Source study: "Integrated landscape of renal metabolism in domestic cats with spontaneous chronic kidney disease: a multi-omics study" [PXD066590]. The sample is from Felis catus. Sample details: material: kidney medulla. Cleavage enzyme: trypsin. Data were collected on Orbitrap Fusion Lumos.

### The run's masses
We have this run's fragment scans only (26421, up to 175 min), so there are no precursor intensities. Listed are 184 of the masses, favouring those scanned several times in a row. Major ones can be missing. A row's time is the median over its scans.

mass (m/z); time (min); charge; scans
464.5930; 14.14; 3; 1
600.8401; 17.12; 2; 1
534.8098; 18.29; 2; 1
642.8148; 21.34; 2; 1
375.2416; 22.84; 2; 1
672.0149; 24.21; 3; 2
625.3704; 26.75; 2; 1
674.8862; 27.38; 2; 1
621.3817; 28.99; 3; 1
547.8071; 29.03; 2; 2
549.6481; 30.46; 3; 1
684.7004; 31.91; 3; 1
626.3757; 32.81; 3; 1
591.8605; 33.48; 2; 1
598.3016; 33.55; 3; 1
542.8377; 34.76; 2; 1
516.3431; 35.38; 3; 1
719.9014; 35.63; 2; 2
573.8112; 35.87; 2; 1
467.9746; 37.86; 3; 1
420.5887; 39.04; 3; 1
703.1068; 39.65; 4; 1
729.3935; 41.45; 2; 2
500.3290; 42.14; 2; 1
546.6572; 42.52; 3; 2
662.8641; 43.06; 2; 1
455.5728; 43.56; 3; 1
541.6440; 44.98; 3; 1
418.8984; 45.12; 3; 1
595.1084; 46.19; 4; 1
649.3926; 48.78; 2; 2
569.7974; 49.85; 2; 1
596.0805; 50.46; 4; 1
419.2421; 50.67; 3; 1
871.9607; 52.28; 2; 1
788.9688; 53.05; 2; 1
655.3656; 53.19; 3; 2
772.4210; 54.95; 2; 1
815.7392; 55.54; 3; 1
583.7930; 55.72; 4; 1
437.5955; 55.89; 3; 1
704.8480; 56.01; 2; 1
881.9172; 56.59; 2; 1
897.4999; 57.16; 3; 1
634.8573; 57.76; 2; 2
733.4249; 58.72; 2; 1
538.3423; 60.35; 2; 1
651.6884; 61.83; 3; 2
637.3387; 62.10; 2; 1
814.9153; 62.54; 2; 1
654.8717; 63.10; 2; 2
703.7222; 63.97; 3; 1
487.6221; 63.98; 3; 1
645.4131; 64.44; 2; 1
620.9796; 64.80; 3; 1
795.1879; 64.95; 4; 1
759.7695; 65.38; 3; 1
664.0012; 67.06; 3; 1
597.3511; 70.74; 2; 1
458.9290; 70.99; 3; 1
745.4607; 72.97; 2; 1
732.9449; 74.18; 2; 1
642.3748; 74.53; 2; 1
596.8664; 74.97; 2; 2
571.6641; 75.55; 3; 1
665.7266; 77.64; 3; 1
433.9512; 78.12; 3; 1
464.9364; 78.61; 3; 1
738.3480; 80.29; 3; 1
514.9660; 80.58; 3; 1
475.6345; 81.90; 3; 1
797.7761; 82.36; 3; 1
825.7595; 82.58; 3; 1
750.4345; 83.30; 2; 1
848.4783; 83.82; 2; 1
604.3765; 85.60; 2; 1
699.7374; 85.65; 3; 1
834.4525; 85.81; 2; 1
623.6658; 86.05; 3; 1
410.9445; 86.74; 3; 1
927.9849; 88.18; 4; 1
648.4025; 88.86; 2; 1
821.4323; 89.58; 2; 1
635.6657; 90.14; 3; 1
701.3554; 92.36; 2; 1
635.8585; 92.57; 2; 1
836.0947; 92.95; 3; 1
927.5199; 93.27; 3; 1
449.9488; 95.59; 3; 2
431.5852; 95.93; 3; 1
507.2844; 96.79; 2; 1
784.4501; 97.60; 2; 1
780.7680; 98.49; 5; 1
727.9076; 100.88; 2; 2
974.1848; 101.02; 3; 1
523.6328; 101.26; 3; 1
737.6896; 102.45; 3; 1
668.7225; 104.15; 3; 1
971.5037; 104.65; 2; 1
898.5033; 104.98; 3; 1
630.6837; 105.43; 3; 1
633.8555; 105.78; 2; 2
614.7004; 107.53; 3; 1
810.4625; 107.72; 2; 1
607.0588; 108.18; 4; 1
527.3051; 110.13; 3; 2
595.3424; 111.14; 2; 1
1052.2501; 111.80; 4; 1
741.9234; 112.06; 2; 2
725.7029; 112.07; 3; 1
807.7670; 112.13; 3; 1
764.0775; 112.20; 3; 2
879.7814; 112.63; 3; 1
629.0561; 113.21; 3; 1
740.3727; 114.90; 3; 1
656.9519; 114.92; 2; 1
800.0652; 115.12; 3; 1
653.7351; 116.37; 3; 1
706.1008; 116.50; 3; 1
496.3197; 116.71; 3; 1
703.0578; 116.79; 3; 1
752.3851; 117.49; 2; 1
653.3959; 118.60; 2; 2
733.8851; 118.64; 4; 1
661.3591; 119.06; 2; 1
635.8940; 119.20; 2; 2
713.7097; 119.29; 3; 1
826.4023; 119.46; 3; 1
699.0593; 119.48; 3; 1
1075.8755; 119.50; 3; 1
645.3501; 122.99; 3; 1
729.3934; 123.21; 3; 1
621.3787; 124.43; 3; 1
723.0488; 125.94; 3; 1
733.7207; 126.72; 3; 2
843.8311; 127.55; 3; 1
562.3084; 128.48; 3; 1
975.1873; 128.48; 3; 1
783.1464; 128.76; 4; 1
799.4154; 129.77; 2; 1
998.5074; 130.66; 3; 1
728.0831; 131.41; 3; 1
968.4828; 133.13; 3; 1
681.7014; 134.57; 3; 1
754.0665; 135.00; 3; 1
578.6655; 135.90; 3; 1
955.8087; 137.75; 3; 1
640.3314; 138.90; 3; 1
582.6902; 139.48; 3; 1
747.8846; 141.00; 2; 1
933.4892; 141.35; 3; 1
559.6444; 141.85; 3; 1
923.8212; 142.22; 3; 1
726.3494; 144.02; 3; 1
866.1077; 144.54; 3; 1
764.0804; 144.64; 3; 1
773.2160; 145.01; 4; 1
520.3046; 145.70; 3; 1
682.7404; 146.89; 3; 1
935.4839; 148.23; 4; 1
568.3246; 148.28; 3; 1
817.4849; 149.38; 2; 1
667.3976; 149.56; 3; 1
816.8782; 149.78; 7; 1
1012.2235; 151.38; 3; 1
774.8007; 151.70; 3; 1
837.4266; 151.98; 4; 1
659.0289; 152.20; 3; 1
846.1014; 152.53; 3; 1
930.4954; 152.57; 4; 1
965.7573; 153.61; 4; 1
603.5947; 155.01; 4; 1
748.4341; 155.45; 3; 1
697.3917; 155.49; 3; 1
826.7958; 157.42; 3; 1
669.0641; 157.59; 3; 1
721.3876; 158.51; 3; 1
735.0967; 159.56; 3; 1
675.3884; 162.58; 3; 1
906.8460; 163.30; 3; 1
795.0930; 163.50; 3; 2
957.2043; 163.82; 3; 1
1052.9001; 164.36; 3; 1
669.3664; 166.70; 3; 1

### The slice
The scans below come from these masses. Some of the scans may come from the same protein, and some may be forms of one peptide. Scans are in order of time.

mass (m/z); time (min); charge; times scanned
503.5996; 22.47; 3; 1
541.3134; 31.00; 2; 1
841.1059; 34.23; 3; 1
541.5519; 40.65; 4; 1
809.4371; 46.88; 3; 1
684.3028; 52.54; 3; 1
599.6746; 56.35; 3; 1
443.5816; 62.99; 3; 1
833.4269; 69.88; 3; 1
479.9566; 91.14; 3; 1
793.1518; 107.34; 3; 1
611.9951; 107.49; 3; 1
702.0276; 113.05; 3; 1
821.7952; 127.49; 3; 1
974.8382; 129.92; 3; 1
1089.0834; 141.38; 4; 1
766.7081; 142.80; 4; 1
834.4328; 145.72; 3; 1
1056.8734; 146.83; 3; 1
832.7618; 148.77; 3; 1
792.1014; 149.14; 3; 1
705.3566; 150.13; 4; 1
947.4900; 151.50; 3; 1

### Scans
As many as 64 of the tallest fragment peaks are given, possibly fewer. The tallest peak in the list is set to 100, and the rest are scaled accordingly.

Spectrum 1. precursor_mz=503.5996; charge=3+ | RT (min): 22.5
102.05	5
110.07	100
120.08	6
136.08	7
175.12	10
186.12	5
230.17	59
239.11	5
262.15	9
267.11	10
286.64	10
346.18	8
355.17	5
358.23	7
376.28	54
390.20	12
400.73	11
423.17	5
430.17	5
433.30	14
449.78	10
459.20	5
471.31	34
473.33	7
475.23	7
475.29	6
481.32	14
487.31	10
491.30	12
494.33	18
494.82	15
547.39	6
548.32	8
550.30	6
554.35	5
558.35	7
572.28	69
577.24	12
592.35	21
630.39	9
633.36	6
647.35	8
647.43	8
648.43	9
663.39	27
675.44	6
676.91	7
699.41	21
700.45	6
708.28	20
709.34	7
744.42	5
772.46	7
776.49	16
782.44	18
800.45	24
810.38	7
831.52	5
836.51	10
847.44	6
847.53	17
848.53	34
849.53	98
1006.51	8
Matched peaks: 175.12 (y(1)+), 346.18 (y(3)+), 475.23 (y(4)+), 572.28 (y(5)+), 286.64 (y(5)++), 709.34 (y(6)+), 355.17 (y(6)++), 810.38 (y(7)+), 1006.51 (y(9)+), 390.20 (b(1)+), 699.41 (b(4)+), 800.45 (b(5)+), 782.44 (b(5)-H2O+), 475.29 (a(2)+), 772.46 (a(5)+), 102.05 (imm(E)), 110.07 (imm(H)), 230.17 (intact tag)
First choice: [TMT6plex]-C[Carbamidomethyl]LPVTHPENGR (0.99)

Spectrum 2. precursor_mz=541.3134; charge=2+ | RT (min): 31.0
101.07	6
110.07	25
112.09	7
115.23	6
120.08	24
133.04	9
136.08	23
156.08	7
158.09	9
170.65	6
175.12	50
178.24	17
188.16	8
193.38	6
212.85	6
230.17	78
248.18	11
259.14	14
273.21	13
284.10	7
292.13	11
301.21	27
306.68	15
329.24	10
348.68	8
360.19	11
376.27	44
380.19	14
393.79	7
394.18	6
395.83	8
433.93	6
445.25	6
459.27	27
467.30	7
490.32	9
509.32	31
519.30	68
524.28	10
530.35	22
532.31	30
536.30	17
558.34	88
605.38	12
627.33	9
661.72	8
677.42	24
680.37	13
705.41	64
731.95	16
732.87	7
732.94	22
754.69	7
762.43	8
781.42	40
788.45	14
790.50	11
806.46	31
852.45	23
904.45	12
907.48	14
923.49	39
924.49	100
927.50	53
Matched peaks: 175.12 (y(1)+), 524.28 (y(4)+), 680.37 (y(6)+), 781.42 (y(7)+), 301.21 (b(1)+), 459.27 (b(3)+), 558.34 (b(4)+), 705.41 (b(5)+), 806.46 (b(6)+), 158.09 (y(1)-NH3+), 259.14 (y(2)-NH3+), 360.19 (y(3)-NH3+), 788.45 (b(6)-H2O+), 273.21 (a(1)+), 530.35 (a(4)+), 677.42 (a(5)+), 532.31 (p-H2O++), 112.09 (imm(R-NH3)), 120.08 (imm(F)), 230.17 (intact tag)
First choice: [TMT6plex]-ATGVFTTR (0.99)

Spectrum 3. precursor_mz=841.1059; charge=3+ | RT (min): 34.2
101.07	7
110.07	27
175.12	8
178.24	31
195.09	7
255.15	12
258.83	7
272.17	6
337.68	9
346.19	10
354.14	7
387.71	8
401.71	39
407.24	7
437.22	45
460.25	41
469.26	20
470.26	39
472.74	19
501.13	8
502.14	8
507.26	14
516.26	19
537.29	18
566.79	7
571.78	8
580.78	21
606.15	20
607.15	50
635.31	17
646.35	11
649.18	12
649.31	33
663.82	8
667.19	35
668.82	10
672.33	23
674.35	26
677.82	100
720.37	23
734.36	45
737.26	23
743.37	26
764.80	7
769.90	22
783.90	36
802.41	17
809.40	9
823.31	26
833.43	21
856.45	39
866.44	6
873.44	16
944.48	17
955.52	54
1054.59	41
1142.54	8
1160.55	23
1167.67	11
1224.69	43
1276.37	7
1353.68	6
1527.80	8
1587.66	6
Matched peaks: 175.12 (y(1)+), 272.17 (y(2)+), 460.25 (y(4)+), 672.33 (y(6)+), 743.37 (y(7)+), 856.45 (y(8)+), 955.52 (y(9)+), 1054.59 (y(10)+), 1167.67 (y(11)+), 1224.69 (y(12)+), 537.29 (b(3)+), 674.35 (b(4)+), 337.68 (b(4)++), 802.41 (b(5)+), 401.71 (b(5)++), 873.44 (b(6)+), 437.22 (b(6)++), 944.48 (b(7)+), 472.74 (b(7)++), 516.26 (b(8)++), 1160.55 (b(9)+), 580.78 (b(9)++), 649.31 (b(10)++), 677.82 (b(11)++), 734.36 (b(12)++), 783.90 (b(13)++), 833.43 (b(14)++), 255.15 (y(2)-NH3+), 469.26 (y(9)-H2O++), 507.26 (b(8)-H2O++), 1142.54 (b(9)-H2O+), 571.78 (b(9)-H2O++), 668.82 (b(11)-H2O++), 646.35 (a(4)+), 195.09 (internal HG), 407.24 (internal HGLV), 101.07 (imm(Q)), 110.07 (imm(H))
First choice: [TMT6plex]-SGYHQAASEHGLVVIAPDTSPR (0.99)

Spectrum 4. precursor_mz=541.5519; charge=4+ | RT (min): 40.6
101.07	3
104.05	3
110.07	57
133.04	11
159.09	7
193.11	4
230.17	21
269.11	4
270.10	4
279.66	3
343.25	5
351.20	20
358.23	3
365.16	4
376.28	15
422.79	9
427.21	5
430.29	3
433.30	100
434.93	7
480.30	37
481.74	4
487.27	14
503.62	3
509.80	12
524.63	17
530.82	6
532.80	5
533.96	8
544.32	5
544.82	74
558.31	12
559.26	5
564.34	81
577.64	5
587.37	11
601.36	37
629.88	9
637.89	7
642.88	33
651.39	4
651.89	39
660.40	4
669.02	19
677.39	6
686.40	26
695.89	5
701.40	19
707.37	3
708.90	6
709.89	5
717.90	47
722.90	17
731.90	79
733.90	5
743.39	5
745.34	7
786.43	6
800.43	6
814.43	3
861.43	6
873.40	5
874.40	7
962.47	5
Matched peaks: 376.28 (y(1)+), 433.30 (y(2)+), 564.34 (y(3)+), 701.40 (y(4)+), 351.20 (y(4)++), 861.43 (y(5)+), 962.47 (y(6)+), 481.74 (y(6)++), 343.25 (b(1)+), 430.29 (b(2)+), 422.79 (b(4)++), 480.30 (b(5)++), 544.82 (b(6)++), 601.36 (b(7)++), 651.89 (b(8)++), 731.90 (b(9)++), 800.43 (b(10)++), 533.96 (b(10)+++), 577.64 (b(11)+++), 642.88 (b(8)-H2O++), 722.90 (b(9)-H2O++), 269.11 (internal HM), 104.05 (imm(M)), 110.07 (imm(H)), 133.04 (imm(C(cam))), 230.17 (intact tag)
First choice: [TMT6plex]-ISGK[TMT6plex]DEITC[Carbamidomethyl]HMGK[TMT6plex] (0.99)

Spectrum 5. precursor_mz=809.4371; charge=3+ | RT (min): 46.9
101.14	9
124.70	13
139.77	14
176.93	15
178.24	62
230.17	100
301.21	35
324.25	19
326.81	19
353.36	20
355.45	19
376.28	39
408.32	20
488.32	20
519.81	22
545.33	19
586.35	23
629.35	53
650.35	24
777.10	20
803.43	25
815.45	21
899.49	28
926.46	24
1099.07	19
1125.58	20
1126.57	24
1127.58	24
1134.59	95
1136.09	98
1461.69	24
Matched peaks: 376.28 (y(1)+), 650.35 (y(3)+), 926.46 (y(5)+), 1126.57 (y(7)+), 899.49 (y(11)++), 301.21 (b(1)+), 629.35 (b(4)+), 586.35 (b(7)++), 815.45 (b(11)++), 803.43 (p-H2O+++), 230.17 (intact tag), 1127.58 (y(7)+ 13C)
First choice: [TMT6plex]-AVNDQGK[TMT6plex]EVTEFC[Carbamidomethyl]NK[TMT6plex] (0.99)

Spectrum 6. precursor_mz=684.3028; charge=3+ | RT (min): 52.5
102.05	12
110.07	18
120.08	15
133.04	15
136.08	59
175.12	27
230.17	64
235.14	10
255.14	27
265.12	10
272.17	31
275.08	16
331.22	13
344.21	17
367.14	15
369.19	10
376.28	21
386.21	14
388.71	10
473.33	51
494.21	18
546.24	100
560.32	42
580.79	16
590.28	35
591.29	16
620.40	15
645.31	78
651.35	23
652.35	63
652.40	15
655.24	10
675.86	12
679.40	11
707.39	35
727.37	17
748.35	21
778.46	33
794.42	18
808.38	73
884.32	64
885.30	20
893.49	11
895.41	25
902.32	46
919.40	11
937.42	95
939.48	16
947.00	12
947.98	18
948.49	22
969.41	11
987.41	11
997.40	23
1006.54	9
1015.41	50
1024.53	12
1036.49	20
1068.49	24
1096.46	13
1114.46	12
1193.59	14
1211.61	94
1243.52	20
Matched peaks: 175.12 (y(1)+), 272.17 (y(2)+), 386.21 (y(3)+), 546.24 (y(4)+), 645.31 (y(5)+), 808.38 (y(6)+), 937.42 (y(7)+), 1036.49 (y(8)+), 902.32 (b(7)+), 1015.41 (b(8)+), 1243.52 (b(10)+), 255.14 (y(2)-NH3+), 369.19 (y(3)-NH3+), 919.40 (y(7)-H2O+), 655.24 (b(5)-H2O+), 884.32 (b(7)-H2O+), 885.30 (b(7)-NH3+), 997.40 (b(8)-H2O+), 1096.46 (b(9)-H2O+), 102.05 (a(1)+), 987.41 (a(8)+), 275.08 (internal C[Carbamidomethyl]N), 367.14 (internal HND), 110.07 (imm(H)), 133.04 (imm(C(cam))), 136.08 (imm(Y))
First choice: ENYEHNDLVEYVC[Carbamidomethyl]NPR (0.99)

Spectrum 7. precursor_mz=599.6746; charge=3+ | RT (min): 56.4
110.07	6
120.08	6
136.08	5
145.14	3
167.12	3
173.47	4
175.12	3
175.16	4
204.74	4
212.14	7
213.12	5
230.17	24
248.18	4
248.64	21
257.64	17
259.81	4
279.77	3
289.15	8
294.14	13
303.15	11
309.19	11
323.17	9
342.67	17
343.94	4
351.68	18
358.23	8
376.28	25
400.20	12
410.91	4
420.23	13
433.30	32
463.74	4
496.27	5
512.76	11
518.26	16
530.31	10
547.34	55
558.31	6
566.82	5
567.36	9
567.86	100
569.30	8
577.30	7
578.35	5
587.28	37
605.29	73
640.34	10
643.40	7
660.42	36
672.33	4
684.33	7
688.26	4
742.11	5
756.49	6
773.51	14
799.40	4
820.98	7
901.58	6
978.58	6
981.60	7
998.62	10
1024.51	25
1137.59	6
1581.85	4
Matched peaks: 376.28 (y(1)+), 433.30 (y(2)+), 547.34 (y(3)+), 660.42 (y(4)+), 773.51 (y(5)+), 998.62 (y(7)+), 358.23 (b(1)+), 518.26 (b(2)+), 605.29 (b(3)+), 799.40 (b(5)+), 1024.51 (b(7)+), 1137.59 (b(8)+), 530.31 (y(3)-NH3+), 643.40 (y(4)-NH3+), 756.49 (y(5)-NH3+), 981.60 (y(7)-NH3+), 587.28 (b(3)-H2O+), 684.33 (b(4)-H2O+), 577.30 (a(3)+), 323.17 (internal PPQ), 420.23 (internal PPPQ), 230.17 (intact tag)
First choice: [TMT6plex]-QC[Carbamidomethyl]SPPPQLLNGK[TMT6plex] (0.99)

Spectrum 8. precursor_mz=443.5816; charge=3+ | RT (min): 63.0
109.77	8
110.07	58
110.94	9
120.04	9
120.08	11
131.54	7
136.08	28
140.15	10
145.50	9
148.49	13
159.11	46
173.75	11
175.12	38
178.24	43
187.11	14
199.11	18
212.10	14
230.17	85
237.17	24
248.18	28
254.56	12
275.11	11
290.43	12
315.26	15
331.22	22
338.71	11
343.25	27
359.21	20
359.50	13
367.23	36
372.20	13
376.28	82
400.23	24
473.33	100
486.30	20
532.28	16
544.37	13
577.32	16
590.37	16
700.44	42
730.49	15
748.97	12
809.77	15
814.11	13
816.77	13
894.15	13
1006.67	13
Matched peaks: no assignments
First choice: no reliable match

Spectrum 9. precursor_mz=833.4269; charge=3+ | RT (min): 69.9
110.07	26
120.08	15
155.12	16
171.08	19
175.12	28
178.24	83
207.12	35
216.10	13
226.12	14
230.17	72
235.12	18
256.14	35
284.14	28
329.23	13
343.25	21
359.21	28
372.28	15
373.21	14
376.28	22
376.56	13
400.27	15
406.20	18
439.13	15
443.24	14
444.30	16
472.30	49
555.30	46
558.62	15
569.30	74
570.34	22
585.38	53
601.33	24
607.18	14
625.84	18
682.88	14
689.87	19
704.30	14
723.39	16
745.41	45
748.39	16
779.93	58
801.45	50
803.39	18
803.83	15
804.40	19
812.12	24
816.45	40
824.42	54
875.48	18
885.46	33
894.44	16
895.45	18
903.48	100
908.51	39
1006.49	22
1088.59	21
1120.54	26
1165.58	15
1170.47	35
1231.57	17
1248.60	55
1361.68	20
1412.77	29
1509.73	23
Matched peaks: 175.12 (y(1)+), 601.33 (y(5)+), 1006.49 (y(9)+), 1120.54 (y(10)+), 1248.60 (y(11)+), 1361.68 (y(12)+), 359.21 (b(1)+), 472.30 (b(2)+), 585.38 (b(3)+), 745.41 (b(4)+), 816.45 (b(5)+), 903.48 (b(6)+), 569.30 (b(8)++), 625.84 (b(9)++), 689.87 (b(10)++), 1231.57 (y(11)-NH3+), 885.46 (b(6)-H2O+), 444.30 (a(2)+), 875.48 (a(6)+), 110.07 (imm(H)), 230.17 (intact tag)
First choice: [TMT6plex]-EIIC[Carbamidomethyl]ASPHIQNGNYAPESIR (0.99)

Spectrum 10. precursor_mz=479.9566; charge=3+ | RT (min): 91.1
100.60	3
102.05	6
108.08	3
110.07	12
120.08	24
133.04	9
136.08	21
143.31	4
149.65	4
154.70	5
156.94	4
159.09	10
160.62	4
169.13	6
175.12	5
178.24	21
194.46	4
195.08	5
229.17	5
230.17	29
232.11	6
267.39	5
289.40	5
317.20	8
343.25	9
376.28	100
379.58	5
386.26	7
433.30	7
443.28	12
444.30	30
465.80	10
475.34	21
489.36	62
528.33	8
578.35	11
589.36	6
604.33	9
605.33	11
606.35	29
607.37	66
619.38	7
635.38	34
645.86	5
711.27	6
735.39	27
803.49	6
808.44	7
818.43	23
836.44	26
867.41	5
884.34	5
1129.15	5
Matched peaks: 376.28 (y(1)+), 475.34 (y(2)+), 635.38 (y(3)+), 343.25 (b(1)+), 444.30 (b(2)+), 607.37 (b(3)+), 803.49 (b(5)+), 589.36 (b(3)-H2O+), 133.04 (imm(C(cam))), 136.08 (imm(Y)), 230.17 (intact tag)
First choice: [TMT6plex]-LTYPVC[Carbamidomethyl]VK[TMT6plex] (0.99)

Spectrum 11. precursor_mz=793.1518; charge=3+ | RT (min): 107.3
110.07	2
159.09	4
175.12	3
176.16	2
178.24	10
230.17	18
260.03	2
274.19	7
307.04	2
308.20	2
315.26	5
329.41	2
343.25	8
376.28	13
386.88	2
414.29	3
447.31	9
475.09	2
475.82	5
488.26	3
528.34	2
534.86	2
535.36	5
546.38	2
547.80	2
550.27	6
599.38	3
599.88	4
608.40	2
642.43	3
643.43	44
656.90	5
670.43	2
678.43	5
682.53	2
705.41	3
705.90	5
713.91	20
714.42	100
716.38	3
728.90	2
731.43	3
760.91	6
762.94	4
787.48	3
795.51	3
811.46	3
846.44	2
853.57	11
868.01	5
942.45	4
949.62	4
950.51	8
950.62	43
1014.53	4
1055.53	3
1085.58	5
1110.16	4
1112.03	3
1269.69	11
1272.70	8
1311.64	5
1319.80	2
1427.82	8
Matched peaks: 376.28 (y(1)+), 447.31 (y(2)+), 546.38 (y(3)+), 643.43 (y(4)+), 853.57 (y(6)+), 950.62 (y(7)+), 475.82 (y(7)++), 343.25 (b(1)+), 414.29 (b(2)+), 528.34 (b(3)+), 599.38 (b(4)+), 535.36 (b(6)++), 599.88 (b(7)++), 656.90 (b(8)++), 1427.82 (b(9)+), 714.42 (b(9)++), 762.94 (b(10)++), 811.46 (b(11)++), 868.01 (b(12)++), 705.41 (b(9)-H2O++), 705.90 (b(9)-NH3++), 315.26 (a(1)+), 787.48 (p-NH3+++), 308.20 (internal PPI), 716.38 (internal K[TMT6plex]END), 230.17 (intact tag)
First choice: [TMT6plex]-IANALK[TMT6plex]ENDPPIPVAK[TMT6plex] (0.99)
Looks chimeric with: [TMT6plex]-SGNPNGEGLPSWPAYDQK[TMT6plex] (3+, m/z 792.41): 488.26 (b(3)+), 942.45 (b(8)+), 950.51 (y(6)+), 1055.53 (b(9)+)

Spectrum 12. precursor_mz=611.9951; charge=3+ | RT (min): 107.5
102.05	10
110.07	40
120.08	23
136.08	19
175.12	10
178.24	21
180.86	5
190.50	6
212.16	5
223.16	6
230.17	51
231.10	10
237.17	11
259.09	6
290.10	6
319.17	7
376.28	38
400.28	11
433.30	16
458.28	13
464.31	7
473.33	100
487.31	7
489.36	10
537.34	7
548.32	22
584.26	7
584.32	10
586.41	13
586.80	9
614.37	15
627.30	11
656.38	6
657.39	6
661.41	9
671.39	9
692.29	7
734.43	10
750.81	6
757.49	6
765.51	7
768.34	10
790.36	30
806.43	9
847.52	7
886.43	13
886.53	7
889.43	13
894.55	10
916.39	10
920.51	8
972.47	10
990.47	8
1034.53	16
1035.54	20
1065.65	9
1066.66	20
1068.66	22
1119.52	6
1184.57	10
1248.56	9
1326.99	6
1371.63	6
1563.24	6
Matched peaks: 376.28 (y(1)+), 473.33 (y(2)+), 237.17 (y(2)++), 586.41 (y(3)+), 627.30 (b(3)+), 790.36 (b(4)+), 889.43 (b(5)+), 990.47 (b(6)+), 1119.52 (b(7)+), 1248.56 (b(8)+), 972.47 (b(6)-H2O+), 1184.57 (b(8)-CH4SO+), 102.05 (imm(E)), 136.08 (imm(Y)), 230.17 (intact tag)
First choice: [TMT6plex]-M[Oxidation]YSYVTEELPK[TMT6plex] (0.99)

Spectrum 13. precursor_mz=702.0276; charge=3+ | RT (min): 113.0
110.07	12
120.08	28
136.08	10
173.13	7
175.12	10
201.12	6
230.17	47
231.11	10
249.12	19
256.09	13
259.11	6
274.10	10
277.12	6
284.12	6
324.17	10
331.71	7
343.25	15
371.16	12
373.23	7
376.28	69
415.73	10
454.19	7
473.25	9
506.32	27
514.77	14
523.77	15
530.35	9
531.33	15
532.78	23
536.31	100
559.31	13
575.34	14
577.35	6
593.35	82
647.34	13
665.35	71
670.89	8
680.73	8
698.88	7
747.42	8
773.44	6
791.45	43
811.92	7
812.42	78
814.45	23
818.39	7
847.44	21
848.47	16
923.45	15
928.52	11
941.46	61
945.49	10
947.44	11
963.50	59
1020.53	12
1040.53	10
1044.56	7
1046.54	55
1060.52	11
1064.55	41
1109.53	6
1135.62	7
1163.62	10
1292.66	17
Matched peaks: 376.28 (y(1)+), 536.31 (y(2)+), 665.35 (y(3)+), 812.42 (y(4)+), 941.46 (y(5)+), 1040.53 (y(6)+), 343.25 (b(1)+), 506.32 (b(2)+), 593.35 (b(3)+), 791.45 (b(5)+), 848.47 (b(6)+), 963.50 (b(7)+), 1064.55 (b(8)+), 1163.62 (b(9)+), 1292.66 (b(10)+), 647.34 (y(3)-H2O+), 324.17 (y(3)-H2O++), 923.45 (y(5)-H2O+), 575.34 (b(3)-H2O+), 773.44 (b(5)-H2O+), 945.49 (b(7)-H2O+), 1046.54 (b(8)-H2O+), 1135.62 (a(9)+), 173.13 (internal TV-CO), 201.12 (internal TV), 249.12 (internal EF-CO), 256.09 (internal TGD-H2O), 259.11 (internal EF-H2O), 274.10 (internal TGD), 277.12 (internal EF), 371.16 (internal PTGD), 120.08 (imm(F)), 136.08 (imm(Y)), 230.17 (intact tag)
First choice: [TMT6plex]-LYSPTGDTVEFEC[Carbamidomethyl]K[TMT6plex] (0.99)

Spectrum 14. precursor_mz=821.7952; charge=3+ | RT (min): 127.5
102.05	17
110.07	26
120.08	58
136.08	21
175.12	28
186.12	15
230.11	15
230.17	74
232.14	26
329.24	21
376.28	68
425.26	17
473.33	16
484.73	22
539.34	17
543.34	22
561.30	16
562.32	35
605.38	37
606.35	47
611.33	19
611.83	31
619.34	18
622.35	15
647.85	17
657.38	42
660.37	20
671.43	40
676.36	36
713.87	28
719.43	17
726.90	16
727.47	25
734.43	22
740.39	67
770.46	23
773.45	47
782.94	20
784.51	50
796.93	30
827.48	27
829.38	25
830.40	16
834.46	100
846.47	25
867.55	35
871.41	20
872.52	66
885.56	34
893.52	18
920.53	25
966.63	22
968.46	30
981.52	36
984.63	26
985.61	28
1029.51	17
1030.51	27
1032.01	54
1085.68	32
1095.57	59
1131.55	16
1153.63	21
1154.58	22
Matched peaks: 376.28 (y(1)+), 605.38 (y(3)+), 734.43 (y(4)+), 920.53 (y(6)+), 671.43 (b(4)+), 784.51 (b(5)+), 885.56 (b(6)+), 984.63 (b(7)+), 1085.68 (b(8)+), 867.55 (b(6)-H2O+), 966.63 (b(7)-H2O+), 102.05 (imm(E)), 230.17 (intact tag)
First choice: [TMT6plex]-IQSLLTVTQNSEVSETQK[TMT6plex] (0.99)

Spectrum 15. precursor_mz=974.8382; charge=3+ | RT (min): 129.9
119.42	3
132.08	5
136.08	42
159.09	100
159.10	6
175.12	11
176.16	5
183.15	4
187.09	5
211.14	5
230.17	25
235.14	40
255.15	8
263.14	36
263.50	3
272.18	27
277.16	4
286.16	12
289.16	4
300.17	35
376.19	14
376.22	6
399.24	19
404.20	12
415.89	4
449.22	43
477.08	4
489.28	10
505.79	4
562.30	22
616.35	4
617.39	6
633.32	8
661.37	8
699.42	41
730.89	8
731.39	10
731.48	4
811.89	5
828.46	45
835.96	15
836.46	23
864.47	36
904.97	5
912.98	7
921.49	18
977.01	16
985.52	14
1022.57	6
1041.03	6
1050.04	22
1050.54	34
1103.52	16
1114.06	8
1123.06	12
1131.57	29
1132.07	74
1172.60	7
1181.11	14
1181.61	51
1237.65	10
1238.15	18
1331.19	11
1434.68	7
Matched peaks: 175.12 (y(1)+), 289.16 (y(2)+), 376.19 (y(3)+), 489.28 (y(4)+), 699.42 (y(6)+), 828.46 (y(7)+), 1103.52 (y(9)+), 730.89 (y(10)++), 835.96 (y(12)++), 864.47 (y(13)++), 921.49 (y(14)++), 985.52 (y(15)++), 1050.04 (y(16)++), 1131.57 (y(17)++), 1181.11 (y(18)++), 1237.65 (y(19)++), 263.14 (b(2)+), 449.22 (b(3)+), 562.30 (b(4)+), 661.37 (b(5)+), 912.98 (y(14)-NH3++), 977.01 (y(15)-NH3++), 1041.03 (y(16)-H2O++), 1123.06 (y(17)-NH3++), 1172.60 (y(18)-NH3++), 235.14 (a(2)+), 183.15 (internal PL-CO), 211.14 (internal PL), 272.18 (internal WL-CO), 286.16 (internal VW), 300.17 (internal WL), 376.22 (internal LVY), 399.24 (internal VWL), 633.32 (internal K[TMT6plex]C[Carbamidomethyl]D), 136.08 (imm(Y)), 159.09 (imm(W)), 230.17 (intact tag), 731.39 (y(10)++ 13C), 836.46 (y(12)++ 13C), 1050.54 (y(16)++ 13C), 1132.07 (y(17)++ 13C), 1238.15 (y(19)++ 13C)
First choice: YVWLVYEQNGPLK[TMT6plex]C[Carbamidomethyl]DEPILSNR (0.99)

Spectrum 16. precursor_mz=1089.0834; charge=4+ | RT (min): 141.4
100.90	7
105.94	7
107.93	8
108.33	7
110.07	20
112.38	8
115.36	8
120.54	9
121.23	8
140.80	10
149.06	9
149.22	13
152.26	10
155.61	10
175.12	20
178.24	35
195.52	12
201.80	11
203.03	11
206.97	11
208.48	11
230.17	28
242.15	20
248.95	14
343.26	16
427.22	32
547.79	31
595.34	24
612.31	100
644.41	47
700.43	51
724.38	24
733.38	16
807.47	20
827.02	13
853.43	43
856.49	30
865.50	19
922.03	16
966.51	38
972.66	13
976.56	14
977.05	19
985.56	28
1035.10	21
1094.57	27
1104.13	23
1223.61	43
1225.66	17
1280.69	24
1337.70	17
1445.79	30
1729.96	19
Matched peaks: 175.12 (y(1)+), 644.41 (y(6)+), 856.49 (y(8)+), 700.43 (y(11)++), 807.47 (y(13)++), 985.56 (y(16)++), 1035.10 (y(17)++), 1337.70 (y(33)+++), 343.26 (b(1)+), 595.34 (b(3)+), 724.38 (b(4)+), 853.43 (b(5)+), 427.22 (b(5)++), 966.51 (b(6)+), 1094.57 (b(7)+), 547.79 (b(7)++), 1223.61 (b(8)+), 612.31 (b(8)++), 976.56 (y(16)-H2O++), 977.05 (y(16)-NH3++), 1280.69 (y(21)-NH3++), 242.15 (internal IQ), 110.07 (imm(H)), 230.17 (intact tag)
First choice: [TMT6plex]-LHDEEIQELQAQIQDQHVQIDVDVSK[TMT6plex]PDLTAALR (0.90)

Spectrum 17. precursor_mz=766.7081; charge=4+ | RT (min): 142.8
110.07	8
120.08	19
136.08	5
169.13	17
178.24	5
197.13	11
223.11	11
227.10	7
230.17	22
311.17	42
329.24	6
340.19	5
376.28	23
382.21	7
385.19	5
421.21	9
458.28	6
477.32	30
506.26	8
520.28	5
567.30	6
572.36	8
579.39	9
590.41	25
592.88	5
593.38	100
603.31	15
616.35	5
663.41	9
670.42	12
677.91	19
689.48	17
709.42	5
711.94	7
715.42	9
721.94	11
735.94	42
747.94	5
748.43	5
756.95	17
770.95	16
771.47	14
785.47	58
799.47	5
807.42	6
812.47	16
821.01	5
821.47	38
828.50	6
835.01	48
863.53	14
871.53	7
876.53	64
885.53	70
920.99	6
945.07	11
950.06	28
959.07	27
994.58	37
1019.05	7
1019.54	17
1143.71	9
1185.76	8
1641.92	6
Matched peaks: 376.28 (y(1)+), 477.32 (y(2)+), 590.41 (y(3)+), 689.48 (y(4)+), 663.41 (y(10)++), 711.94 (y(11)++), 329.24 (b(1)+), 1143.71 (b(6)+), 572.36 (b(6)++), 677.91 (b(8)++), 770.95 (b(9)++), 1641.92 (b(10)+), 821.47 (b(10)++), 812.47 (b(10)-H2O++), 421.21 (internal PPPE), 520.28 (internal PPPEV), 230.17 (intact tag)
First choice: [TMT6plex]-VK[TMT6plex]EISQPNWTPPPEVTLVLTK[TMT6plex] (0.99)

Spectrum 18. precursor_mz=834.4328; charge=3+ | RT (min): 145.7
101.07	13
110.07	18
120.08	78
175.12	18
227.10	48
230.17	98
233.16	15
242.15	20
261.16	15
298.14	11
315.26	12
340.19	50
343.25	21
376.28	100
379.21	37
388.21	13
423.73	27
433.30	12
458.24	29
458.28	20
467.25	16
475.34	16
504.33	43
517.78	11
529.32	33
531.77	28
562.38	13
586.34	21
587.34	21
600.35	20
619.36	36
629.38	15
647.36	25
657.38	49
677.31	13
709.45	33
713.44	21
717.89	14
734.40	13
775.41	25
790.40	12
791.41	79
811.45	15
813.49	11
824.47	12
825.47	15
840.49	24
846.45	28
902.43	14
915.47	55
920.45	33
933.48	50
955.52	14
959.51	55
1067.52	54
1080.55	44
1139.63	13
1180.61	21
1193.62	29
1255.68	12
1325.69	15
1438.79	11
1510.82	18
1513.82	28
Matched peaks: 376.28 (y(1)+), 504.33 (y(2)+), 619.36 (y(3)+), 734.40 (y(4)+), 791.41 (y(5)+), 920.45 (y(6)+), 1067.52 (y(7)+), 1180.61 (y(8)+), 647.36 (b(5)+), 775.41 (b(6)+), 846.45 (b(7)+), 933.48 (b(8)+), 1080.55 (b(9)+), 915.47 (b(8)-H2O+), 233.16 (internal FL-CO), 242.15 (internal LQ), 261.16 (internal FL), 101.07 (imm(Q)), 120.08 (imm(F)), 230.17 (intact tag)
First choice: [TMT6plex]-GTTGTQASFLQLFEGDDQK[TMT6plex] (0.99)

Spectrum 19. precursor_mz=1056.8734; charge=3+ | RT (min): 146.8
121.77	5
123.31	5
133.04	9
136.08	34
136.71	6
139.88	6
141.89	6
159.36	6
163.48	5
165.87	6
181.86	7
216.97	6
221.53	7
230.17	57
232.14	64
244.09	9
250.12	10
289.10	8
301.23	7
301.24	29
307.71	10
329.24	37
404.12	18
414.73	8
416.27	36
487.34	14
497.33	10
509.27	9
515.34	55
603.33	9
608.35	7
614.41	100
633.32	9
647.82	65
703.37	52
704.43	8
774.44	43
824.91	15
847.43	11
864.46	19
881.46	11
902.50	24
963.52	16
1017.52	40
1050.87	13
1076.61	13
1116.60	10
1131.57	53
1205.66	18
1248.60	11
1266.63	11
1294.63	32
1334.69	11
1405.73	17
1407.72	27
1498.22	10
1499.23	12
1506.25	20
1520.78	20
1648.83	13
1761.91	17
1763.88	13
Matched peaks: 232.14 (y(2)+), 704.43 (y(4)+), 864.46 (y(5)+), 963.52 (y(6)+), 1076.61 (y(7)+), 1205.66 (y(8)+), 603.33 (y(8)++), 1334.69 (y(9)+), 1405.73 (y(10)+), 703.37 (y(10)++), 824.91 (y(12)++), 1761.91 (y(13)+), 881.46 (y(13)++), 329.24 (b(1)+), 416.27 (b(2)+), 515.34 (b(3)+), 614.41 (b(4)+), 774.44 (b(5)+), 902.50 (b(6)+), 1017.52 (b(7)+), 1131.57 (b(8)+), 1294.63 (b(9)+), 1407.72 (b(10)+), 1763.88 (b(13)+), 847.43 (y(5)-NH3+), 497.33 (b(3)-H2O+), 301.24 (a(1)+), 487.34 (a(3)+), 1266.63 (a(9)+), 1050.87 (p-H2O+++), 244.09 (internal QD), 289.10 (internal C[Carbamidomethyl]Q), 404.12 (internal C[Carbamidomethyl]QD), 633.32 (internal C[Carbamidomethyl]K[TMT6plex]D), 133.04 (imm(C(cam))), 136.08 (imm(Y)), 230.17 (intact tag)
First choice: [TMT6plex]-VSVVC[Carbamidomethyl]QDNYIIQDAEEIVC[Carbamidomethyl]K[TMT6plex]DGR (0.99)

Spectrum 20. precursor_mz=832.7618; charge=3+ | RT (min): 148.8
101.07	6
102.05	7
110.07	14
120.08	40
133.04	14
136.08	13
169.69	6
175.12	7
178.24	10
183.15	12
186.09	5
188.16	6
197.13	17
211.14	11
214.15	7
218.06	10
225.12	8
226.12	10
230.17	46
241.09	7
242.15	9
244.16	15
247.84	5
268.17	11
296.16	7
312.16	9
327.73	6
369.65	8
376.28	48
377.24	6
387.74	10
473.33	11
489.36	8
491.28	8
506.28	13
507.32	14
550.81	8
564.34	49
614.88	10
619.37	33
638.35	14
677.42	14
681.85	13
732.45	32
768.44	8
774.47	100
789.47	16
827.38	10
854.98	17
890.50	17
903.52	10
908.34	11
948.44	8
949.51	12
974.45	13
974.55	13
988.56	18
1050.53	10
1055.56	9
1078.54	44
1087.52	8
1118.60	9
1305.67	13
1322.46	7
Matched peaks: 376.28 (y(1)+), 507.32 (y(2)+), 564.34 (y(3)+), 677.42 (y(4)+), 774.47 (y(5)+), 387.74 (y(5)++), 903.52 (y(6)+), 974.55 (y(7)+), 377.24 (b(1)+), 506.28 (b(2)+), 619.37 (b(3)+), 732.45 (b(4)+), 789.47 (b(5)+), 949.51 (b(6)+), 1078.54 (b(7)+), 1305.67 (b(9)+), 183.15 (internal PL-CO), 211.14 (internal PL), 218.06 (internal GC[Carbamidomethyl]), 268.17 (internal PLG), 102.05 (imm(E)), 120.08 (imm(F)), 133.04 (imm(C(cam))), 230.17 (intact tag)
First choice: [TMT6plex]-FELLGC[Carbamidomethyl]ELNGC[Carbamidomethyl]AEPLGMK[TMT6plex] (0.99)

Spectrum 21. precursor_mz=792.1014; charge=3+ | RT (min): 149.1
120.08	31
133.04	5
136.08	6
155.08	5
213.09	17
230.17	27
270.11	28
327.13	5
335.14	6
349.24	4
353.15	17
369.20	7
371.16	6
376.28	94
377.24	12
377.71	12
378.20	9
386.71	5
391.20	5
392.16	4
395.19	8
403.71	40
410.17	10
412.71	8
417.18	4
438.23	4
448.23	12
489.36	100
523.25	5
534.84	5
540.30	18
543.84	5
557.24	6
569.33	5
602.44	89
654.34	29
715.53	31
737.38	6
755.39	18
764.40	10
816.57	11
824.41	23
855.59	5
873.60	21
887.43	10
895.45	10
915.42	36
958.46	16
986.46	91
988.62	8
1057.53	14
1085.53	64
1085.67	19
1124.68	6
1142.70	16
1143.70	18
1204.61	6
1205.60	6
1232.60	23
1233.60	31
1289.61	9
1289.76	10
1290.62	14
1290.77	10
Matched peaks: 376.28 (y(1)+), 489.36 (y(2)+), 602.44 (y(3)+), 715.53 (y(4)+), 816.57 (y(5)+), 873.60 (y(6)+), 988.62 (y(7)+), 1085.67 (y(8)+), 1142.70 (y(9)+), 1289.76 (y(10)+), 377.24 (b(1)+), 540.30 (b(2)+), 654.34 (b(3)+), 755.39 (b(4)+), 915.42 (b(5)+), 986.46 (b(6)+), 1085.53 (b(7)+), 1232.60 (b(8)+), 1289.61 (b(9)+), 855.59 (y(6)-H2O+), 1124.68 (y(9)-H2O+), 737.38 (b(4)-H2O+), 349.24 (a(1)+), 887.43 (a(5)+), 958.46 (a(6)+), 1057.53 (a(7)+), 155.08 (internal GP), 213.09 (internal PD), 270.11 (internal GPD), 327.13 (internal GPDG), 371.16 (internal PDGT), 417.18 (internal FGPD), 120.08 (imm(F)), 133.04 (imm(C(cam))), 136.08 (imm(Y)), 230.17 (intact tag), 1143.70 (y(9)+ 13C), 1233.60 (b(8)+ 13C), 1290.62 (b(9)+ 13C), 1290.77 (y(10)+ 13C)
First choice: [TMT6plex]-FYNTC[Carbamidomethyl]AVFGPDGTLLIK[TMT6plex] (0.99)

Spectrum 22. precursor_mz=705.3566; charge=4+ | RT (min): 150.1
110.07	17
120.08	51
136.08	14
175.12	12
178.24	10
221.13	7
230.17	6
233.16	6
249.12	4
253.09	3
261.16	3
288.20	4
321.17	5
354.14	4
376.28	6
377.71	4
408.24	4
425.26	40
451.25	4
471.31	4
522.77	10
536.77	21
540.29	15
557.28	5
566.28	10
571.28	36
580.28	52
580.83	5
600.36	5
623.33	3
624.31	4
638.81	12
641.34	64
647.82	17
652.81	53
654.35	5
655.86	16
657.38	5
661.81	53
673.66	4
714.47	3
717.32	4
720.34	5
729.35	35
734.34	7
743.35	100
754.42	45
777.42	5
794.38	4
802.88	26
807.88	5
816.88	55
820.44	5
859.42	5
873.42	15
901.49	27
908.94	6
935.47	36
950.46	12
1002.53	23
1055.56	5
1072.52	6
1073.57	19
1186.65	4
Matched peaks: 175.12 (y(1)+), 288.20 (y(2)+), 425.26 (y(3)+), 540.29 (y(4)+), 641.34 (y(5)+), 321.17 (y(5)++), 754.42 (y(6)+), 377.71 (y(6)++), 901.49 (y(7)+), 451.25 (y(7)++), 1002.53 (y(8)+), 1073.57 (y(9)+), 1186.65 (y(10)+), 471.31 (b(2)+), 600.36 (b(3)+), 657.38 (b(4)+), 820.44 (b(5)+), 935.47 (b(6)+), 1072.52 (b(7)+), 536.77 (b(7)++), 580.28 (b(8)++), 661.81 (b(9)++), 743.35 (b(10)++), 816.88 (b(11)++), 873.42 (b(12)++), 908.94 (b(13)++), 408.24 (y(3)-NH3+), 623.33 (y(5)-H2O+), 624.31 (y(5)-NH3+), 1055.56 (y(9)-H2O+), 571.28 (b(8)-H2O++), 652.81 (b(9)-H2O++), 734.34 (b(10)-H2O++), 807.88 (b(11)-H2O++), 950.46 (b(14)-H2O++), 221.13 (internal TF-CO), 233.16 (internal FI-CO), 249.12 (internal TF), 253.09 (internal DH), 261.16 (internal FI), 354.14 (internal TDH), 110.07 (imm(H)), 120.08 (imm(F)), 136.08 (imm(Y)), 230.17 (intact tag)
First choice: [TMT6plex]-LQEGYDHSYYFIATFITDHIR (0.99)

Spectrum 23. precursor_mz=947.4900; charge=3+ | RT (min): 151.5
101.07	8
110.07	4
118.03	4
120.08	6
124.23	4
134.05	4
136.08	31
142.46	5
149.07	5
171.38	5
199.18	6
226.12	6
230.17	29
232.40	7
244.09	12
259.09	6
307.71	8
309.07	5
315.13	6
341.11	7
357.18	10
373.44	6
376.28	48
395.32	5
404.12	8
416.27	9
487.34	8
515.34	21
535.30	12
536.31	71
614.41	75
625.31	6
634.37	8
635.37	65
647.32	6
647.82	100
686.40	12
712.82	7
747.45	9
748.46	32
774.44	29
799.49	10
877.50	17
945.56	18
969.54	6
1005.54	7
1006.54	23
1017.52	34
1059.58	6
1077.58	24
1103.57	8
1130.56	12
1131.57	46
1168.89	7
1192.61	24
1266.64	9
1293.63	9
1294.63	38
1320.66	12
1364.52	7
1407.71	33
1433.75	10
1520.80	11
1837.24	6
Relative to scan 19, this peptide measures about 328.15 Da lighter. Recurring here: scan 19's b(2)+, b(3)+, b(4)+, b(5)+, b(7)+, b(8)+, b(9)+ and b(10)+. Moved by the same mass: that scan's y(4)+ to 376.28 (y(1)+ here), y(5)+ to 536.31 (y(2)+ here), y(6)+ to 635.37 (y(3)+ here), y(7)+ to 748.46 (y(4)+ here), y(8)+ to 877.50 (y(5)+ here).
Matched peaks: 376.28 (y(1)+), 536.31 (y(2)+), 635.37 (y(3)+), 748.46 (y(4)+), 877.50 (y(5)+), 1006.54 (y(6)+), 1077.58 (y(7)+), 1192.61 (y(8)+), 1320.66 (y(9)+), 1433.75 (y(10)+), 416.27 (b(2)+), 515.34 (b(3)+), 614.41 (b(4)+), 774.44 (b(5)+), 1017.52 (b(7)+), 1131.57 (b(8)+), 1294.63 (b(9)+), 1407.71 (b(10)+), 1520.80 (b(11)+), 1059.58 (y(7)-H2O+), 487.34 (a(3)+), 1103.57 (a(8)+), 1266.64 (a(9)+), 244.09 (internal QD), 259.09 (internal EE), 315.13 (internal QDA), 357.18 (internal IQD), 404.12 (internal C[Carbamidomethyl]QD), 101.07 (imm(Q)), 136.08 (imm(Y)), 230.17 (intact tag)
First choice: [TMT6plex]-VSVVC[Carbamidomethyl]QDNYIIQDAEEIVC[Carbamidomethyl]K[TMT6plex] (0.99)

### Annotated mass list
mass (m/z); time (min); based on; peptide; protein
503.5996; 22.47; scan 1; [TMT6plex]-C[Carbamidomethyl]LPVTHPENGR; CFH
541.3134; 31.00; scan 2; [TMT6plex]-ATGVFTTR; FN1
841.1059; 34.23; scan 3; [TMT6plex]-SGYHQAASEHGLVVIAPDTSPR; ESD
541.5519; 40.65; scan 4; [TMT6plex]-ISGK[TMT6plex]DEITC[Carbamidomethyl]HMGK[TMT6plex]; CFH
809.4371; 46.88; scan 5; [TMT6plex]-AVNDQGK[TMT6plex]EVTEFC[Carbamidomethyl]NK[TMT6plex]; PTGES2
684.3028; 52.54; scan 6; ENYEHNDLVEYVC[Carbamidomethyl]NPR; CFH
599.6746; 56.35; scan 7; [TMT6plex]-QC[Carbamidomethyl]SPPPQLLNGK[TMT6plex]; CFH
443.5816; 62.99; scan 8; unassigned; -
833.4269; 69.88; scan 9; [TMT6plex]-EIIC[Carbamidomethyl]ASPHIQNGNYAPESIR; CFH
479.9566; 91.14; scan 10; [TMT6plex]-LTYPVC[Carbamidomethyl]VK[TMT6plex]; CFH
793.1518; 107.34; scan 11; [TMT6plex]-IANALK[TMT6plex]ENDPPIPVAK[TMT6plex]; PDIA4
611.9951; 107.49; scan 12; [TMT6plex]-M[Oxidation]YSYVTEELPK[TMT6plex]; ESD
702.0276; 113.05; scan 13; [TMT6plex]-LYSPTGDTVEFEC[Carbamidomethyl]K[TMT6plex]; CFH
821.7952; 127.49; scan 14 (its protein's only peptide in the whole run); [TMT6plex]-IQSLLTVTQNSEVSETQK[TMT6plex]; MAGED2 (rests on one peptide)
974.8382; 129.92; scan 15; YVWLVYEQNGPLK[TMT6plex]C[Carbamidomethyl]DEPILSNR; PEBP1
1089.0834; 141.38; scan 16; [TMT6plex]-LHDEEIQELQAQIQDQHVQIDVDVSK[TMT6plex]PDLTAALR; VIM
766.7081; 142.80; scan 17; [TMT6plex]-VK[TMT6plex]EISQPNWTPPPEVTLVLTK[TMT6plex]; PDIA4
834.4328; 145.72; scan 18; [TMT6plex]-GTTGTQASFLQLFEGDDQK[TMT6plex]; ADSL
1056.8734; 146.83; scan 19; [TMT6plex]-VSVVC[Carbamidomethyl]QDNYIIQDAEEIVC[Carbamidomethyl]K[TMT6plex]DGR; CFH
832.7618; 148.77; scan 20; [TMT6plex]-FELLGC[Carbamidomethyl]ELNGC[Carbamidomethyl]AEPLGMK[TMT6plex]; MFGE8
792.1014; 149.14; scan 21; [TMT6plex]-FYNTC[Carbamidomethyl]AVFGPDGTLLIK[TMT6plex]; NIT2
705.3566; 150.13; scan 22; [TMT6plex]-LQEGYDHSYYFIATFITDHIR; ESD
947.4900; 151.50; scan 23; [TMT6plex]-VSVVC[Carbamidomethyl]QDNYIIQDAEEIVC[Carbamidomethyl]K[TMT6plex]; CFH

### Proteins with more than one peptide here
- Scans 1, 4, 6, 7, 9, 10, 13, 19 and 23: 9 peptides of Sushi domain-containing protein (CFH, A0ABI7ZF47). These scans cover residues 146-156, 264-283, 628-639, 646-661, 834-856, 914-926, 1137-1150 and 1171-1178 of its 1181 residues.
- Scans 3, 12 and 22: 3 peptides of S-formylglutathione hydrolase (ESD, A0ABI7ZFB1). These scans cover residues 65-86, 120-130 and 254-274 of its 282 residues.
- Scans 11 and 17: 2 peptides of Protein disulfide-isomerase (PDIA4, A0ABI8A4T8). These scans cover residues 254-269 and 314-334 of its 795 residues.